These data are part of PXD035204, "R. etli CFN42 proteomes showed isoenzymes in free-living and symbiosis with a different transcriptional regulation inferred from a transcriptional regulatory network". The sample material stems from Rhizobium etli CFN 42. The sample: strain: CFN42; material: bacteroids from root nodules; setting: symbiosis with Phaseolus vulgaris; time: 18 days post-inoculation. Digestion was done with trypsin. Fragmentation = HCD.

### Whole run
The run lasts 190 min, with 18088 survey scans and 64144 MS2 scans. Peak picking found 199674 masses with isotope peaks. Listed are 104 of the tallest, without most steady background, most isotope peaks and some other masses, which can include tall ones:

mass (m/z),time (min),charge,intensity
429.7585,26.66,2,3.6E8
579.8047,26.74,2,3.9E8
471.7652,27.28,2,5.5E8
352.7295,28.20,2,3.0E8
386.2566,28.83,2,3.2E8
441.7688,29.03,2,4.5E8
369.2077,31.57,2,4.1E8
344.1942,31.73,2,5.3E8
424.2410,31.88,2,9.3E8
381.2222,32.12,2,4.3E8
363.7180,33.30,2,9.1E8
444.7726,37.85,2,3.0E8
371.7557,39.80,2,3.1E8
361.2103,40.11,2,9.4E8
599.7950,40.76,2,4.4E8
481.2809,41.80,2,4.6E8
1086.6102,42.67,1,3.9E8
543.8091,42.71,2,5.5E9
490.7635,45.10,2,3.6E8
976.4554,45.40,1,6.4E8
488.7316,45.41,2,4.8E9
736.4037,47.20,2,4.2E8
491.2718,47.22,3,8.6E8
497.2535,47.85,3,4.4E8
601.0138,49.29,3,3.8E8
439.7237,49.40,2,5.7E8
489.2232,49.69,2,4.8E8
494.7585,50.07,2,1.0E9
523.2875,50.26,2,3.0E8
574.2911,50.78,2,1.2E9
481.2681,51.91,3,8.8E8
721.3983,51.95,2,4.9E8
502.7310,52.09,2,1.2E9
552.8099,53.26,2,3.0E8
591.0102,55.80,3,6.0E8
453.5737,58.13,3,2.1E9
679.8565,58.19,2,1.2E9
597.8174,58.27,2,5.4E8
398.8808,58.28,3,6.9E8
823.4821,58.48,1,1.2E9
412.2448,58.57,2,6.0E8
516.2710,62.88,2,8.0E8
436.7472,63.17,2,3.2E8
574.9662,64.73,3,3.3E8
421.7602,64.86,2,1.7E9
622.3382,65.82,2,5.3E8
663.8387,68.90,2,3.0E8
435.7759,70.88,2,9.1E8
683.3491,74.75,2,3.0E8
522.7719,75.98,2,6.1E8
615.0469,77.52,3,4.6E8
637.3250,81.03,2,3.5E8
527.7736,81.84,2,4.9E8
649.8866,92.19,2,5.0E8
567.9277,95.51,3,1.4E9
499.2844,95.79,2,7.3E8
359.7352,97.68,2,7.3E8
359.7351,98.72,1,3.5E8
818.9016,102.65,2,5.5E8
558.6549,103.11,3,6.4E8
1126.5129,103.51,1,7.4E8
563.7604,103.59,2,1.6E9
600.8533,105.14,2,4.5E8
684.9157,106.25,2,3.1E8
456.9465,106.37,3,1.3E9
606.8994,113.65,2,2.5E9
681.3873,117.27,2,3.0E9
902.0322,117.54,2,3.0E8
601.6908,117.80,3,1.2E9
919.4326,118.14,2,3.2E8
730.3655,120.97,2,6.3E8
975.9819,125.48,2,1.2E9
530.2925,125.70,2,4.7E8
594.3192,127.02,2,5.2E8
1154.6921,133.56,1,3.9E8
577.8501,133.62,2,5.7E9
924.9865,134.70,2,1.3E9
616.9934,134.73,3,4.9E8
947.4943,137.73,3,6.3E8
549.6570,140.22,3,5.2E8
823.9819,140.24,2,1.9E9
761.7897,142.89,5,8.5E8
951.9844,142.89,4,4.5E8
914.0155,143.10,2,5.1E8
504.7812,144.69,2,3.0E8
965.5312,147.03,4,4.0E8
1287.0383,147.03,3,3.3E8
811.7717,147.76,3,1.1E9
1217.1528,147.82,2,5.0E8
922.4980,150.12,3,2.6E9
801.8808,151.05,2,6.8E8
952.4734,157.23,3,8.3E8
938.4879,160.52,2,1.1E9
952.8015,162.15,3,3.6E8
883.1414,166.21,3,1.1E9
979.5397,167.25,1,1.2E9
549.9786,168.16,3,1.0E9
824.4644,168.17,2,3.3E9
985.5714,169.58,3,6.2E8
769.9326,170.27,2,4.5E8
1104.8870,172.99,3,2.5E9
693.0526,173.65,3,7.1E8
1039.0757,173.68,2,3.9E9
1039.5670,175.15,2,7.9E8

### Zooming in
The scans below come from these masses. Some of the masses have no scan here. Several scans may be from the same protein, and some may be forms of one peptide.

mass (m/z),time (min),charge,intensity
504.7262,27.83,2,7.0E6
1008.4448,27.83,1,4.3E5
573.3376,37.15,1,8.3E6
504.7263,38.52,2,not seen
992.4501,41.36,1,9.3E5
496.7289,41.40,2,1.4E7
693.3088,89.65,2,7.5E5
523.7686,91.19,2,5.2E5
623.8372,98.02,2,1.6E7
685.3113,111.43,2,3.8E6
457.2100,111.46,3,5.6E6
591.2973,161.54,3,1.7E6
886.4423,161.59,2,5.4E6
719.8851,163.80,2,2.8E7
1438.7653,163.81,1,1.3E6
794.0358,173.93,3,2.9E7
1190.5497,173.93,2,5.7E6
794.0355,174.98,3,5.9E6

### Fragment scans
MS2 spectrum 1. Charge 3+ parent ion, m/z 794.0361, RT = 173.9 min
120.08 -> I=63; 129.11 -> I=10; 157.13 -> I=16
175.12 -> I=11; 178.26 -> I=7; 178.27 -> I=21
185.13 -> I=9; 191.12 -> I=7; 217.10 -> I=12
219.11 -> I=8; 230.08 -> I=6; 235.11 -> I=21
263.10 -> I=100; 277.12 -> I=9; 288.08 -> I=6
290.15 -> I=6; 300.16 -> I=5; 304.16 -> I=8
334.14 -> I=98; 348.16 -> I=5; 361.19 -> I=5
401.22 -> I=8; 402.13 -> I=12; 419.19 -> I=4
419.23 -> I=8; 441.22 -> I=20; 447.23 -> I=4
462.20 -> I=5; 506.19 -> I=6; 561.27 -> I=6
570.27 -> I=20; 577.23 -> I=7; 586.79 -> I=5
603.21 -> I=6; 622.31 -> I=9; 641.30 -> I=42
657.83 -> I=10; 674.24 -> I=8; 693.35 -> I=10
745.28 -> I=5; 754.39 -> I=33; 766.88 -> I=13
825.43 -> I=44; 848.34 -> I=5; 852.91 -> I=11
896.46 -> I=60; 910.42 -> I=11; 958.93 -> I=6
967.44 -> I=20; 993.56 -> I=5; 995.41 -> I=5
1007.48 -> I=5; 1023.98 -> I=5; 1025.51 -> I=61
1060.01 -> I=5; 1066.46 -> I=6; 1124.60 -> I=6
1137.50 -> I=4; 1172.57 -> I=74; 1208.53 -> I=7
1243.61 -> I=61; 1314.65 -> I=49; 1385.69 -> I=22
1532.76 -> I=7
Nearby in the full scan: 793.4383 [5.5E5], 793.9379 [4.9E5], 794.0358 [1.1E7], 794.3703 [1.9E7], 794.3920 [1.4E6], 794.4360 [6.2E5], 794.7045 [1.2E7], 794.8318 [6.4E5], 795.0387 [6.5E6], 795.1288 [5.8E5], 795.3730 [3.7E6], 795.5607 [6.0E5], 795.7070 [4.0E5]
Fragment ions:
175.12	y1
304.16	y2
441.22	y3
570.27	y4
641.30	y5
754.39	y6
825.43	y7
896.46	y8
1025.51	y9
1172.57	y10
586.79	y10++
1243.61	y11
622.31	y11++
1314.65	y12
657.83	y12++
1385.69	y13
693.35	y13++
1532.76	y14
766.88	y14++
852.91	y16++
910.42	y17++
967.44	y18++
1023.98	y19++
263.10	b2
334.14	b3
447.23	b4
561.27	b5
848.34	b8
995.41	b9
1066.46	b10
1137.50	b11
1208.53	b12
277.12	y4-NH3++
958.93	y18-NH3++
235.11	a2
419.23	a4
157.13	AL-CO internal
185.13	AL internal
191.12	FA-CO internal
219.11	FA internal
230.08	ND internal
288.08	DGD internal
290.15	FAA internal
300.16	DAL internal
348.16	AFE internal
361.19	FAAA internal
402.13	NDGD internal
419.19	AAFE internal
120.08	immonium F
Leading candidate: FDALNDGDFAAAFEAALAEHER (confidence 0.99)

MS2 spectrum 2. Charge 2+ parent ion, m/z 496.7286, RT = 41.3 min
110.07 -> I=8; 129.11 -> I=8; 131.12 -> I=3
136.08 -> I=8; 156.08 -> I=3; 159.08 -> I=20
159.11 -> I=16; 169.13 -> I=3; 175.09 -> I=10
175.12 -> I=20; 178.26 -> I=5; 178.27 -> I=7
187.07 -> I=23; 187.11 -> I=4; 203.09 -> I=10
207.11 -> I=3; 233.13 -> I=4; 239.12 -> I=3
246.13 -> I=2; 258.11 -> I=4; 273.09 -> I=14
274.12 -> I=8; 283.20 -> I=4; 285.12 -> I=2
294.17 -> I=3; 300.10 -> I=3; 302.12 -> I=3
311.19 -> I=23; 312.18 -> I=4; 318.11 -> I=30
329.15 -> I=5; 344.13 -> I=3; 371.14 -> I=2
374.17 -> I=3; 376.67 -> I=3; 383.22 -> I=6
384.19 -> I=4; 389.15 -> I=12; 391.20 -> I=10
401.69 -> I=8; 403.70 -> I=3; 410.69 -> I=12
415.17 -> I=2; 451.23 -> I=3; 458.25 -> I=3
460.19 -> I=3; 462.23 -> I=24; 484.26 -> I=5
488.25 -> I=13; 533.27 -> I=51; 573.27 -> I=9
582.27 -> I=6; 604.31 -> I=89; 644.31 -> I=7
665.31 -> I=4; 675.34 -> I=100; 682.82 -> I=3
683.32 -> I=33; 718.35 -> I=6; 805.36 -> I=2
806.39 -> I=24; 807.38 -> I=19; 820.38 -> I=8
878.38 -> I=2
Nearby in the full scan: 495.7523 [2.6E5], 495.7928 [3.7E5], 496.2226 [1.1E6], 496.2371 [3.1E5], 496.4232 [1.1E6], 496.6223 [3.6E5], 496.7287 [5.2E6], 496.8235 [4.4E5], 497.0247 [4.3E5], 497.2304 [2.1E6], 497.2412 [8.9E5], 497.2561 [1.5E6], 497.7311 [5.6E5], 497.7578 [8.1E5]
Fragment ions:
175.12	y1
391.20	y3
462.23	y4
533.27	y5
604.31	y6
675.34	y7
806.39	y8
403.70	y8++
187.07	b2
318.11	b3
389.15	b4
460.19	b5
374.17	y3-NH3
300.10	b3-H2O
371.14	b4-H2O
159.08	a2
175.09	AM-CO internal
203.09	AM internal
274.12	AMA internal
Leading candidate: DAMAAAASER (confidence 0.99)

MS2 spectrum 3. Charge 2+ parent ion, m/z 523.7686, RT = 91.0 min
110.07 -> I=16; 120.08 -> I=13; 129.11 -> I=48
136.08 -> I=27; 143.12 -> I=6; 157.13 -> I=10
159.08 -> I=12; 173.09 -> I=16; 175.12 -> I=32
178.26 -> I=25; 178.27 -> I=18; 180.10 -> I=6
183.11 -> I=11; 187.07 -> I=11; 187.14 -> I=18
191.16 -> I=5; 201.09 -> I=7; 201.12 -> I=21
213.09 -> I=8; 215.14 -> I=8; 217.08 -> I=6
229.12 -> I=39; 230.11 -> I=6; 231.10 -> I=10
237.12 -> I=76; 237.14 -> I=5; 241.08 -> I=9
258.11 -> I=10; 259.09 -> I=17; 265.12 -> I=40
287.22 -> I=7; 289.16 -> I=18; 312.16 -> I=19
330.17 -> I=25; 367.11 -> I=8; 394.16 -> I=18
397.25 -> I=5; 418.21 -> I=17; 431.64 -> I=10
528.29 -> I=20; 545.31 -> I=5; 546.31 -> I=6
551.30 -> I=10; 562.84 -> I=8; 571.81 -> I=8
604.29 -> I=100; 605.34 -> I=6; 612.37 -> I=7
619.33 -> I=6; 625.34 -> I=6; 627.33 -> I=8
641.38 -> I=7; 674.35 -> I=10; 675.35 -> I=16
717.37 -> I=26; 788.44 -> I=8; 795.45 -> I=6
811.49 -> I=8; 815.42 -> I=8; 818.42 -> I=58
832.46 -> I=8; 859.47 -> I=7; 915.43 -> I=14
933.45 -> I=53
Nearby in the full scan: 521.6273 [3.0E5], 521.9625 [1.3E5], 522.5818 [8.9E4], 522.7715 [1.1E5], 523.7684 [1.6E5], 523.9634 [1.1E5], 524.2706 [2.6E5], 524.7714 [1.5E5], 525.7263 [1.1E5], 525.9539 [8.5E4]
Fragment ions:
175.12	y1
289.16	y2
418.21	y3
604.29	y4
717.37	y5
818.42	y6
933.45	y7
229.12	b2
330.17	b3
915.43	y7-H2O
312.16	b3-H2O
201.12	a2
Leading candidate: IDTLWENR (confidence 0.99)

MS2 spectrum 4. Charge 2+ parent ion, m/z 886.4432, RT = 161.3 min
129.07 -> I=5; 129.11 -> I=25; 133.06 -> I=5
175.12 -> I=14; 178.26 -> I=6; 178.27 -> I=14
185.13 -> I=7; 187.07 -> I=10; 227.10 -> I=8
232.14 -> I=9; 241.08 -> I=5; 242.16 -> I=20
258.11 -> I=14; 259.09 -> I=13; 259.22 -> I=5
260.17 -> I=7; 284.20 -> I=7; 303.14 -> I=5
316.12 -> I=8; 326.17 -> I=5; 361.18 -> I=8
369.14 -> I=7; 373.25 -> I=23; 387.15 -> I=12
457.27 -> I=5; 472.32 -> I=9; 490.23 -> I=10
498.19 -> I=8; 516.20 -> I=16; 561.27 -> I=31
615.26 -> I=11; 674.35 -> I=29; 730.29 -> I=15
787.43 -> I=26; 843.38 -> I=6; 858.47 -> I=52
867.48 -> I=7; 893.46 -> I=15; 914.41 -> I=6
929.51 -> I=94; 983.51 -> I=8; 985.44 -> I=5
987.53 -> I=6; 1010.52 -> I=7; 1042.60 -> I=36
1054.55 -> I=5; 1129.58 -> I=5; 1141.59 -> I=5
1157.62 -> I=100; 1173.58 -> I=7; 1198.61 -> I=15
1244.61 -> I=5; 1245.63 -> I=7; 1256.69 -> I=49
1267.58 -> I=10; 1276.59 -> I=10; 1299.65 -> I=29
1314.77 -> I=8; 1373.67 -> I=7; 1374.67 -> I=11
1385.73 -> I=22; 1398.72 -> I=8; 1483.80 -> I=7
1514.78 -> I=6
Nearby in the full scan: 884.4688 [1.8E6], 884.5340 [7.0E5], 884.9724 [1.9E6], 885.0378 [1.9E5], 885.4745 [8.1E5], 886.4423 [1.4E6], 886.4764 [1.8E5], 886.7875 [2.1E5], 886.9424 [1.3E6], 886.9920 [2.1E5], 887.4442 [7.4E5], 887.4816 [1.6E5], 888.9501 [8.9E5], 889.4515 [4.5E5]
Fragment ions:
175.12	y1
232.14	y2
361.18	y3
490.23	y4
561.27	y5
674.35	y6
787.43	y7
858.47	y8
929.51	y9
1042.60	y10
1157.62	y11
1256.69	y12
1385.73	y13
1514.78	y14
129.07	b2
258.11	b3
387.15	b4
516.20	b5
615.26	b6
730.29	b7
843.38	b8
914.41	b9
985.44	b10
369.14	b4-H2O
498.19	b5-H2O
185.13	IA internal
187.07	GE internal
241.08	EE-H2O internal
259.09	EE internal
316.12	GEE internal
Leading candidate: AGEEEVDIAALIAEEGR (confidence 0.99)

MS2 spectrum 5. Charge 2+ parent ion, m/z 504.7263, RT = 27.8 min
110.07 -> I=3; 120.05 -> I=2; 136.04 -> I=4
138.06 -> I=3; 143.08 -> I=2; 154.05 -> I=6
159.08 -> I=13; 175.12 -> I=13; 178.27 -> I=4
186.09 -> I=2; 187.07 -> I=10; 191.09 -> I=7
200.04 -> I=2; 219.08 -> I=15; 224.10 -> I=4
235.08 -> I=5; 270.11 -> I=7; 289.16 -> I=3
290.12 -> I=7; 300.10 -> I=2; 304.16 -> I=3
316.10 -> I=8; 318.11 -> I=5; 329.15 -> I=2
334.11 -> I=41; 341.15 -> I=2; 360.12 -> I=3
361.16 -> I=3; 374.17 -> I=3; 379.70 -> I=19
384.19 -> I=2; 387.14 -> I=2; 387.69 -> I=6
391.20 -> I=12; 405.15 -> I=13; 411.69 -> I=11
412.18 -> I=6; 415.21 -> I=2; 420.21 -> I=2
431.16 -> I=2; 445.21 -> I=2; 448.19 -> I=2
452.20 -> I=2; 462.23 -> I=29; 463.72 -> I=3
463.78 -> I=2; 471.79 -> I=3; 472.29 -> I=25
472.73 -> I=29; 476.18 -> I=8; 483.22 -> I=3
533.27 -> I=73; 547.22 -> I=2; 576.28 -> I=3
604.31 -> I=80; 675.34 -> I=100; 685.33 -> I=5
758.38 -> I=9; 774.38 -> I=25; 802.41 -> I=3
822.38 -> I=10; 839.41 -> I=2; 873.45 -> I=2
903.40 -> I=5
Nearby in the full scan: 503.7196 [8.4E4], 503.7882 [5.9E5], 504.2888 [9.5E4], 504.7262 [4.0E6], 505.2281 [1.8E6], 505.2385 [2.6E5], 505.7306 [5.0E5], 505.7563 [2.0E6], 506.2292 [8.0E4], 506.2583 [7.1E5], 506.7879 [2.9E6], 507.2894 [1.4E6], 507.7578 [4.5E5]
Relative to scan 2, this peptide measures about 16.00 Da heavier. The peaks in common include that scan's b2, y1, y3, y4, y5, y6 and y7. Moved by the same mass, divided by the ion's charge: scan 2's b3 to 334.11, b4 to 405.15, b5 to 476.18, y8 to 822.38, y8++ to 411.69.
Fragment ions:
175.12	y1
304.16	y2
391.20	y3
462.23	y4
533.27	y5
604.31	y6
675.34	y7
822.38	y8
411.69	y8++
187.07	b2
334.11	b3
405.15	b4
476.18	b5
547.22	b6
374.17	y3-NH3
445.21	y4-NH3
758.38	y8-CH4SO
379.70	y8-CH4SO++
270.11	b3-CH4SO
316.10	b3-H2O
341.15	b4-CH4SO
387.14	b4-H2O
412.18	b5-CH4SO
483.22	b6-CH4SO
159.08	a2
448.19	a5
472.73	parent-CH4SO++
143.08	AA internal
191.09	AM[Oxidation]-CO internal
219.08	AM[Oxidation] internal
290.12	AM[Oxidation]A internal
361.16	AM[Oxidation]AA internal
Leading candidate: DAM[Oxidation]AAAASER (confidence 0.99)

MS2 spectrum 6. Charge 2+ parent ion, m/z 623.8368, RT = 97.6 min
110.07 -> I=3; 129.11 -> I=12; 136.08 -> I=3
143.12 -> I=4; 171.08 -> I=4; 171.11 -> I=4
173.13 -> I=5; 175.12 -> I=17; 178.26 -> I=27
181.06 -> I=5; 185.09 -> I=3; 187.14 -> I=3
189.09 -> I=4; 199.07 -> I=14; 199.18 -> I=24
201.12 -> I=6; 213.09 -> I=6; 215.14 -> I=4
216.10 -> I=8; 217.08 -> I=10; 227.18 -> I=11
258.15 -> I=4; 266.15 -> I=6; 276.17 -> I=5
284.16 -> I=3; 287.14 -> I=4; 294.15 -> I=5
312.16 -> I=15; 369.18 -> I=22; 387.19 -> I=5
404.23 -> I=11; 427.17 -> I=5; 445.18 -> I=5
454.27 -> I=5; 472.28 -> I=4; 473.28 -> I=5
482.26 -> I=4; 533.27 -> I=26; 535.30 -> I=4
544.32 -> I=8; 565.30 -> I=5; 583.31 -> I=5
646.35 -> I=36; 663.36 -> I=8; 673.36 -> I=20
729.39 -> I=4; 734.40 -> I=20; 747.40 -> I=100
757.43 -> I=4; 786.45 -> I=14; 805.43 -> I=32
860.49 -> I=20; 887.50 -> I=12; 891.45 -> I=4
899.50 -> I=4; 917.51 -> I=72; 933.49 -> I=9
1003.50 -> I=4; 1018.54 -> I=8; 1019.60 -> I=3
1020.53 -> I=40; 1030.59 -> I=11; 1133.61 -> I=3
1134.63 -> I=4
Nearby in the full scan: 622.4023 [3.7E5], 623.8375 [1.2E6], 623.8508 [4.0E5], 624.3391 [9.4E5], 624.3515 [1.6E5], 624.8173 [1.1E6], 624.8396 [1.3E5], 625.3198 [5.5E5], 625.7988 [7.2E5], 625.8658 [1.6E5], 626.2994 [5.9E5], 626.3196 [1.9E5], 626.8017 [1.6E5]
Fragment ions:
175.12	y1
276.17	y2
404.23	y3
533.27	y4
646.35	y5
747.40	y6
860.49	y7
917.51	y8
1030.59	y9
217.08	b2
387.19	b4
729.39	y6-H2O
899.50	y8-H2O
199.07	b2-H2O
312.16	b3-H2O
369.18	b4-H2O
482.26	b5-H2O
583.31	b6-H2O
189.09	a2
143.12	LG-CO internal
171.11	LG internal
173.13	SL-CO internal
187.14	LT-CO internal
201.12	SL internal
215.14	LT internal
258.15	SLG internal
Leading candidate: ESLGLTLEQTR (confidence 0.99)
Probably co-isolated: LLSQAAQNFVR (2+, m/z 623.85): b2 227.18, y4 535.30, y5 663.36, y6 734.40, y7 805.43, y8 933.49, y9 1020.53, y10 1133.61

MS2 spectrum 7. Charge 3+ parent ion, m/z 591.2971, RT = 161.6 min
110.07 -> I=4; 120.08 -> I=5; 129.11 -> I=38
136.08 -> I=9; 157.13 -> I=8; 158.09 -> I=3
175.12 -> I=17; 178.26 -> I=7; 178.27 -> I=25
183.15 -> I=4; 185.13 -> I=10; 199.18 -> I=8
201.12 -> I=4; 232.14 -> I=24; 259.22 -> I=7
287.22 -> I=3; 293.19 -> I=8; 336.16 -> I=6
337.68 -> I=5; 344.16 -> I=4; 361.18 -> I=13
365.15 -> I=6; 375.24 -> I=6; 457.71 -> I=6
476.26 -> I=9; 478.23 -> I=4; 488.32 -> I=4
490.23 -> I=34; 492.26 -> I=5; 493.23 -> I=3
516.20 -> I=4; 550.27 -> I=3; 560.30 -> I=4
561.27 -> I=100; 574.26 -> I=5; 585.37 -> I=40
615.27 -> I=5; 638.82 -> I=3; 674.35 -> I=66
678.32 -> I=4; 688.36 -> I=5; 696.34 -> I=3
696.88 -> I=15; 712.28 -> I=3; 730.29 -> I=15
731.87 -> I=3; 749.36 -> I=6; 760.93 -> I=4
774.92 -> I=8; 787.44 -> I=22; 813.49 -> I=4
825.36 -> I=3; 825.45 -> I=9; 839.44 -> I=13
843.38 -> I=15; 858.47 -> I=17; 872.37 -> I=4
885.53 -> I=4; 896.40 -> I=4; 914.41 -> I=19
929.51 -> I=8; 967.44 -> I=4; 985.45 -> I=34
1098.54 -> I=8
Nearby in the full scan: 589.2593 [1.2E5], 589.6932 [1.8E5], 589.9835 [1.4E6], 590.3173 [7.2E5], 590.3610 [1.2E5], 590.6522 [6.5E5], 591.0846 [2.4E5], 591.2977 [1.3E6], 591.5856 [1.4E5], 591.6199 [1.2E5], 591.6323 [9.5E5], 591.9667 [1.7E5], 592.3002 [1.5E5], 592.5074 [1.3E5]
The same neutral mass as scan 4, at another charge and at about the same time. Recurring here: that scan's y2, y3, y4, y5, y6, y7, y8 and y9.
Fragment ions:
175.12	y1
232.14	y2
361.18	y3
490.23	y4
561.27	y5
674.35	y6
337.68	y6++
787.44	y7
858.47	y8
929.51	y9
516.20	b5
615.27	b6
730.29	b7
843.38	b8
914.41	b9
985.45	b10
1098.54	b11
158.09	y1-NH3
344.16	y3-NH3
712.28	b7-H2O
825.36	b8-H2O
896.40	b9-H2O
967.44	b10-H2O
157.13	IA-CO internal
185.13	IA internal
Leading candidate: AGEEEVDIAALIAEEGR (confidence 0.99)

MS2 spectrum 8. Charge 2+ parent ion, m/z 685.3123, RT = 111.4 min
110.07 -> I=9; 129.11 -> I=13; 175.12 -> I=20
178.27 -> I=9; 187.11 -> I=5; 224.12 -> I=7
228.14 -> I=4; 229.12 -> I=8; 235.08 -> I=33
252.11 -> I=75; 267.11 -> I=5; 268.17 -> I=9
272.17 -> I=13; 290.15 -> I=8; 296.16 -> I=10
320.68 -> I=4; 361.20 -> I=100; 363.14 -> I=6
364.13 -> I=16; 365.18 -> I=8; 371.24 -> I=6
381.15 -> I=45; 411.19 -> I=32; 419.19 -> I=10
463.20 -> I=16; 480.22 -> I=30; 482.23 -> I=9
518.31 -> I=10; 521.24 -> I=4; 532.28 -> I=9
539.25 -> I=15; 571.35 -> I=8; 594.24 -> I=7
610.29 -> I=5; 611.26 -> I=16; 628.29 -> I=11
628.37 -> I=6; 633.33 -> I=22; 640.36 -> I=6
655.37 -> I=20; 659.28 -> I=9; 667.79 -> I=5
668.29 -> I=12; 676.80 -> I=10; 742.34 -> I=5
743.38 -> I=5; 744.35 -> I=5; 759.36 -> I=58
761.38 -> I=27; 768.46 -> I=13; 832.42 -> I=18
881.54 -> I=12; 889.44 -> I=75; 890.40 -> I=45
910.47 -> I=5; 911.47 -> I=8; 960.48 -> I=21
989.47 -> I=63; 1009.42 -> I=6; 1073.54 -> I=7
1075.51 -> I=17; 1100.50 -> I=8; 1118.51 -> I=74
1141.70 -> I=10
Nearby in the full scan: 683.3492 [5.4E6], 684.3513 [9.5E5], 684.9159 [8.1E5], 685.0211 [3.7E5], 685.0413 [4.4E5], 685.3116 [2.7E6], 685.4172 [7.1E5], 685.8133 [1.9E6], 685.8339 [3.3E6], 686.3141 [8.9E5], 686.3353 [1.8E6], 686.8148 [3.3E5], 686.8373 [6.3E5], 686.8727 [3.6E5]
Fragment ions:
175.12	y1
361.20	y2
759.36	y5
890.40	y6
989.47	y7
1118.51	y8
628.29	y9++
252.11	b2
381.15	b3
480.22	b4
611.26	b5
1009.42	b8
742.34	y5-NH3
1100.50	y8-H2O
235.08	b2-NH3
363.14	b3-H2O
364.13	b3-NH3
463.20	b4-NH3
594.24	b5-NH3
224.12	a2
676.80	parent-NH3++
229.12	EV internal
267.11	HE internal
110.07	immonium H
Leading candidate: NHEVMPWDWR (confidence 0.99)

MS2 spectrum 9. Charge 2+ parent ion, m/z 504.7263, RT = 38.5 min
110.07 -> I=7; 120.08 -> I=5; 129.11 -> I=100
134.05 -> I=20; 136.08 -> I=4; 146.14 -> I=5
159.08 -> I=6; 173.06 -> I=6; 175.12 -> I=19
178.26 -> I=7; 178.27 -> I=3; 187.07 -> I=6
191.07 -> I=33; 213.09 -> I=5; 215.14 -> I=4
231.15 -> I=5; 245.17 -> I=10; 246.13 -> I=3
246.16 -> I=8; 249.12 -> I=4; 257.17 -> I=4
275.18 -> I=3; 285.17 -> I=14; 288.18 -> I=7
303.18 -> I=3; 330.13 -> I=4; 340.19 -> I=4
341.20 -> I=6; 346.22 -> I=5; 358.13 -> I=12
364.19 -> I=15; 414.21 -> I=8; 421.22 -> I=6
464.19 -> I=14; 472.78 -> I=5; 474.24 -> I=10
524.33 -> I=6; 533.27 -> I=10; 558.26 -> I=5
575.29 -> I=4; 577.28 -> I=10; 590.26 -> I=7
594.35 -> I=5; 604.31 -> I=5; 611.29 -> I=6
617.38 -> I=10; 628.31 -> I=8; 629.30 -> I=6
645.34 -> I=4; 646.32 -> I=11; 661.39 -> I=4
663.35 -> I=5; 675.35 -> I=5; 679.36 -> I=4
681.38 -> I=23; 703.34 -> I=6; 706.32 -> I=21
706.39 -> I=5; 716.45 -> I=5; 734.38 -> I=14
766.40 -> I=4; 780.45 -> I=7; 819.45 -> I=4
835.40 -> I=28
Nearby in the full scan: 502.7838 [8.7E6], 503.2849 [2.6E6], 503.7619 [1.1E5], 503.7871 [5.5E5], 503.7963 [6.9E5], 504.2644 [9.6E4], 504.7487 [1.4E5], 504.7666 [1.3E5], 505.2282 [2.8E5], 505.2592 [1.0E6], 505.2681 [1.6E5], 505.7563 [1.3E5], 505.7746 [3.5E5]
The same precursor as scan 5, but 11 min later. Recurring here: that scan's b2, y1, y5, y6 and y7.
Fragment ions:
175.12	y1
533.27	y5
604.31	y6
675.35	y7
187.07	b2
159.08	a2
Leading candidate: DAM[Oxidation]AAAASER (confidence 0.90)

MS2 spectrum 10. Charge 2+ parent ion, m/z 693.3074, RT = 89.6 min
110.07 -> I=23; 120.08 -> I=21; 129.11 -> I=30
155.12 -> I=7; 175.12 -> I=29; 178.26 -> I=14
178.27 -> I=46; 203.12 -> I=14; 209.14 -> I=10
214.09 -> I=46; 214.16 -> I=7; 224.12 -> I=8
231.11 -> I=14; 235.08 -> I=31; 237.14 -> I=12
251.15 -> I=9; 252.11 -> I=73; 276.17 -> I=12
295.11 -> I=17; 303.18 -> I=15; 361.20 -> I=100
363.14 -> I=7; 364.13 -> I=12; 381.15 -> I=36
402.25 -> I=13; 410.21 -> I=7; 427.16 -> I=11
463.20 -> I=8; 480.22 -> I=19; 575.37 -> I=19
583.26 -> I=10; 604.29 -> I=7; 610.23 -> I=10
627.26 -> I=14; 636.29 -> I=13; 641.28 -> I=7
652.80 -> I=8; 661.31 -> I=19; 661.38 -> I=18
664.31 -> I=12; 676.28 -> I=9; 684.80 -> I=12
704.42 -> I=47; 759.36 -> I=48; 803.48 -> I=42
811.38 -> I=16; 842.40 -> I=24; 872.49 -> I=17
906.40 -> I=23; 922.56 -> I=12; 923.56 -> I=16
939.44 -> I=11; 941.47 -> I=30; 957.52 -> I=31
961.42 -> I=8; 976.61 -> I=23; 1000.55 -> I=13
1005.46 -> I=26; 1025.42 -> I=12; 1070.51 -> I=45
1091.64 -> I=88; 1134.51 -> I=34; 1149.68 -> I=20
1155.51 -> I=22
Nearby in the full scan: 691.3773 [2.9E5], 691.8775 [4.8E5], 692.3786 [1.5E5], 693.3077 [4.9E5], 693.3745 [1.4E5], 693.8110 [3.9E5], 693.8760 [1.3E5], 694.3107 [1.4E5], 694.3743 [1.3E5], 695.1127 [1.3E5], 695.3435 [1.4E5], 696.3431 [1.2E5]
Against scan 8, this peptide measures about 15.99 Da heavier. Recurring here: that scan's b2, b3, b4, y1, y2 and y5. Moved by the same mass: scan 8's b5 to 627.26, b8 to 1025.42, y6 to 906.40, y7 to 1005.46, y8 to 1134.51.
Fragment ions:
175.12	y1
361.20	y2
759.36	y5
906.40	y6
1005.46	y7
1134.51	y8
636.29	y9++
252.11	b2
381.15	b3
480.22	b4
627.26	b5
1025.42	b8
842.40	y6-CH4SO
941.47	y7-CH4SO
1070.51	y8-CH4SO
604.29	y9-CH4SO++
235.08	b2-NH3
363.14	b3-H2O
364.13	b3-NH3
463.20	b4-NH3
610.23	b5-NH3
961.42	b8-CH4SO
224.12	a2
661.31	parent-CH4SO++
684.80	parent-NH3++
110.07	immonium H
Leading candidate: NHEVM[Oxidation]PWDWR (confidence 0.99)
Probably co-isolated: VMSEQFAAMDTR (2+, m/z 693.31): b2 231.11, y2 276.17, y6 664.31, y7 811.38, y8 939.44, y10 1155.51

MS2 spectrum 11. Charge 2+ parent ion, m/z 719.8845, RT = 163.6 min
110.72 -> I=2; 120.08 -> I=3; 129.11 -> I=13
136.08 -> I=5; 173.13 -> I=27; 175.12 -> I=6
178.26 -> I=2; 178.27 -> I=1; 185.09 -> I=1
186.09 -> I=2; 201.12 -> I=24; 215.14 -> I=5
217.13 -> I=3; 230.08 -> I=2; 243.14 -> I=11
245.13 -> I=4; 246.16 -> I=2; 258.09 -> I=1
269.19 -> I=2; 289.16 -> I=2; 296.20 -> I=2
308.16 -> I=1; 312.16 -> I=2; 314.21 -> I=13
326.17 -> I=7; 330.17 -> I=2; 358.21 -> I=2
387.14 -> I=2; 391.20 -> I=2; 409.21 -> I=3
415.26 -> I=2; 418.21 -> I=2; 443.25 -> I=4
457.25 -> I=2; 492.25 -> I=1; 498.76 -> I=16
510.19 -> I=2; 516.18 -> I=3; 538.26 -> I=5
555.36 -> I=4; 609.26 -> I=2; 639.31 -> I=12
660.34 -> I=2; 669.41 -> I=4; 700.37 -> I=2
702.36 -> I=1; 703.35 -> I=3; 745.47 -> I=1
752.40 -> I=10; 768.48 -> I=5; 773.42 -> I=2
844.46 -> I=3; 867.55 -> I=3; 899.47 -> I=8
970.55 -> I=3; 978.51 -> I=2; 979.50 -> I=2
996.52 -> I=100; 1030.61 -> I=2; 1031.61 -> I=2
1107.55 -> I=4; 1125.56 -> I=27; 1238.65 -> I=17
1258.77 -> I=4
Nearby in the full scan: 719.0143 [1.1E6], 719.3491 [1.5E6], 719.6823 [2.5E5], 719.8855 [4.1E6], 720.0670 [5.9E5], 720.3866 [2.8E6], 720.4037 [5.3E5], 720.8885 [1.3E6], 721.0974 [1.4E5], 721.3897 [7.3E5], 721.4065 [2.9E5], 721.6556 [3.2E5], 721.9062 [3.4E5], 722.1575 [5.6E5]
Fragment ions:
175.12	y1
391.20	y3
538.26	y4
639.31	y5
752.40	y6
899.47	y7
996.52	y8
498.76	y8++
1125.56	y9
1238.65	y10
201.12	b2
314.21	b3
443.25	b4
978.51	y8-H2O
979.50	y8-NH3
1107.55	y9-H2O
296.20	b3-H2O
173.13	a2
415.26	a4
215.14	LT internal
217.13	PF-CO internal
243.14	IE internal
245.13	PF internal
358.21	PFL internal
120.08	immonium F
Leading candidate: SIIEPFLTFSER (confidence 0.99)
Probably co-isolated: MC[Carbamidomethyl]FAVPC[Carbamidomethyl]EEYVVNPVLAR (3+, m/z 718.68): y2 246.16, b4 510.19, y5 555.36, b5 609.26, y6 669.41, y7 768.48, y8 867.55, y9 1030.61

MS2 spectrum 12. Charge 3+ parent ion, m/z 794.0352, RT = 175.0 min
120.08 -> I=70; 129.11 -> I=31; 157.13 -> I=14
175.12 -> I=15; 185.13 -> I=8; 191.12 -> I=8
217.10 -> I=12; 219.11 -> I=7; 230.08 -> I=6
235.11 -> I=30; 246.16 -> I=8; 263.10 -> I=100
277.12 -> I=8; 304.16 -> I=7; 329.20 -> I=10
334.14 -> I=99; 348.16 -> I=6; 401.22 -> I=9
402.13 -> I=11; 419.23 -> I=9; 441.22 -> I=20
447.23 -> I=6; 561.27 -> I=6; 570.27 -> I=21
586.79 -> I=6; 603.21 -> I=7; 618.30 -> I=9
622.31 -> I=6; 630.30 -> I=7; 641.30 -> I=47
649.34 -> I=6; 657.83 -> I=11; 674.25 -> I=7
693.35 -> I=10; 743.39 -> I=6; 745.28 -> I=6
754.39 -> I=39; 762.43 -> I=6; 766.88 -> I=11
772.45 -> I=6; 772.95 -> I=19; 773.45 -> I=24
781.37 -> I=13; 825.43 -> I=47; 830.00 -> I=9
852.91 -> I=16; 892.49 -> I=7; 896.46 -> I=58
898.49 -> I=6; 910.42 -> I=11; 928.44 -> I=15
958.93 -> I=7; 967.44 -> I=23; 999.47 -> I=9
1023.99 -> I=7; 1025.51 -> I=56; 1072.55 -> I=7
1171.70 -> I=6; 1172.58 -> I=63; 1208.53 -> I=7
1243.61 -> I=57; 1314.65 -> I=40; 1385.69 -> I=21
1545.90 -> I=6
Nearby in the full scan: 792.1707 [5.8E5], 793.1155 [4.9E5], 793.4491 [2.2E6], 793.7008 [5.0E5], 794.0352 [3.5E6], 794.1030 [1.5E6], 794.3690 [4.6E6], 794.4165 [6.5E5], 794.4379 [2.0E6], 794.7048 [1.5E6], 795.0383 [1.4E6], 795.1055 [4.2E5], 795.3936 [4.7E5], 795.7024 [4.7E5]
The same precursor as scan 1. Recurring here: that scan's y12++, y13, y13++, y14++, y16++, y17++, y18++ and y19++.
Fragment ions:
175.12	y1
304.16	y2
441.22	y3
570.27	y4
641.30	y5
754.39	y6
825.43	y7
896.46	y8
1025.51	y9
1172.58	y10
586.79	y10++
1243.61	y11
622.31	y11++
1314.65	y12
657.83	y12++
1385.69	y13
693.35	y13++
766.88	y14++
852.91	y16++
910.42	y17++
967.44	y18++
1023.99	y19++
263.10	b2
334.14	b3
447.23	b4
561.27	b5
1208.53	b12
958.93	y18-NH3++
235.11	a2
419.23	a4
157.13	AL-CO internal
185.13	AL internal
191.12	FA-CO internal
219.11	FA internal
230.08	ND internal
277.12	FE internal
348.16	AFE internal
402.13	NDGD internal
120.08	immonium F
Leading candidate: FDALNDGDFAAAFEAALAEHER (confidence 0.99)

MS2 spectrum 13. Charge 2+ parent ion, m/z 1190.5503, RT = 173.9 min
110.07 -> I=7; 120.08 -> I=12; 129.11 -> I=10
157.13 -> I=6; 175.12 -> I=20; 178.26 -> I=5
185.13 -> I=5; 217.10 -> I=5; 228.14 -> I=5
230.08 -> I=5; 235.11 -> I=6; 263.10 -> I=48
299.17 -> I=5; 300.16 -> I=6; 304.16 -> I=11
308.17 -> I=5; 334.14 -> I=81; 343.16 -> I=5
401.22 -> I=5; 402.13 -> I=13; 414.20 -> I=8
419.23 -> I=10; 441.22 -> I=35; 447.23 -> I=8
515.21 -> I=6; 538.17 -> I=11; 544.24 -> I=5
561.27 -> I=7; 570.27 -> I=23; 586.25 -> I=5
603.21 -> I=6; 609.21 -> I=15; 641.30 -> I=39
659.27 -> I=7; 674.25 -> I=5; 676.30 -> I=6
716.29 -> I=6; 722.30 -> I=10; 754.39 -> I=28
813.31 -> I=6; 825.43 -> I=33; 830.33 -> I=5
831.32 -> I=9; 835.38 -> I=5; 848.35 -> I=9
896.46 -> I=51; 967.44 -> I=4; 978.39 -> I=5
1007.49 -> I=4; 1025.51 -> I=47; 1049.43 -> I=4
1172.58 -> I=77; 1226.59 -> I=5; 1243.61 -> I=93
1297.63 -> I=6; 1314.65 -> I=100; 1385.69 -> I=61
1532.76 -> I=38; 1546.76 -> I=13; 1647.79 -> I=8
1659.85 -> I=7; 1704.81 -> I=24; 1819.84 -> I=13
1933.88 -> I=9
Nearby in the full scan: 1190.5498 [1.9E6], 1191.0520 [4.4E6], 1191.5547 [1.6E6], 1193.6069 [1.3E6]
Same neutral mass as scan 1, at another charge and at about the same time. The peaks in common include scan 1's y8, y9, y10, y11, y12, y13, y14 and y18++.
Fragment ions:
175.12	y1
304.16	y2
441.22	y3
570.27	y4
641.30	y5
754.39	y6
825.43	y7
896.46	y8
1025.51	y9
1172.58	y10
1243.61	y11
1314.65	y12
1385.69	y13
1532.76	y14
1647.79	y15
1704.81	y16
1819.84	y17
1933.88	y18
967.44	y18++
263.10	b2
334.14	b3
447.23	b4
561.27	b5
676.30	b6
848.35	b8
1007.49	y9-H2O
1226.59	y11-NH3
1297.63	y12-NH3
544.24	b5-NH3
659.27	b6-NH3
716.29	b7-NH3
830.33	b8-H2O
831.32	b8-NH3
978.39	b9-NH3
1049.43	b10-NH3
235.11	a2
419.23	a4
157.13	AL-CO internal
185.13	AL internal
228.14	LN internal
230.08	ND internal
299.17	ALN internal
300.16	DAL internal
343.16	LND internal
402.13	NDGD internal
414.20	DALN internal
110.07	immonium H
120.08	immonium F
Leading candidate: FDALNDGDFAAAFEAALAEHER (confidence 0.99)

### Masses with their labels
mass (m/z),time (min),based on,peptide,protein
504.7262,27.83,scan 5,DAM[Oxidation]AAAASER,dcp
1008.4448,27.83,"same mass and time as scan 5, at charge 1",DAM[Oxidation]AAAASER,dcp
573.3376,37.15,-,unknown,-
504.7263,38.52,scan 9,DAM[Oxidation]AAAASER,dcp
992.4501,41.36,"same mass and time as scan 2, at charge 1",DAMAAAASER,dcp
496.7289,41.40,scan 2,DAMAAAASER,dcp
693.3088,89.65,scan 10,NHEVM[Oxidation]PWDWR,dcp
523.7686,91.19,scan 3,IDTLWENR,dcp
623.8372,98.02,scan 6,ESLGLTLEQTR,dcp
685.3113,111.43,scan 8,NHEVMPWDWR,dcp
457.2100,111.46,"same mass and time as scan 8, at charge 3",NHEVMPWDWR,dcp
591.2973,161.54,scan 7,AGEEEVDIAALIAEEGR,dcp
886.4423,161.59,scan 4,AGEEEVDIAALIAEEGR,dcp
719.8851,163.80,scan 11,SIIEPFLTFSER,dcp
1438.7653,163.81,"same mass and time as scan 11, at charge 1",SIIEPFLTFSER,dcp
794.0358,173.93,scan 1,FDALNDGDFAAAFEAALAEHER,dcp
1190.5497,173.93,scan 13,FDALNDGDFAAAFEAALAEHER,dcp
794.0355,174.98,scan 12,FDALNDGDFAAAFEAALAEHER,dcp

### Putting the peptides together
- Scans 1, 2, 3, 4, 5, 6, 7, 8, 9, 10, 11, 12 and 13: 7 peptides of Peptidyl-dipeptidase Dcp protein (dcp, Q2K3C4). These scans cover residues 23-44, 119-137, 205-214, 227-238 and 315-341 of its 695 residues.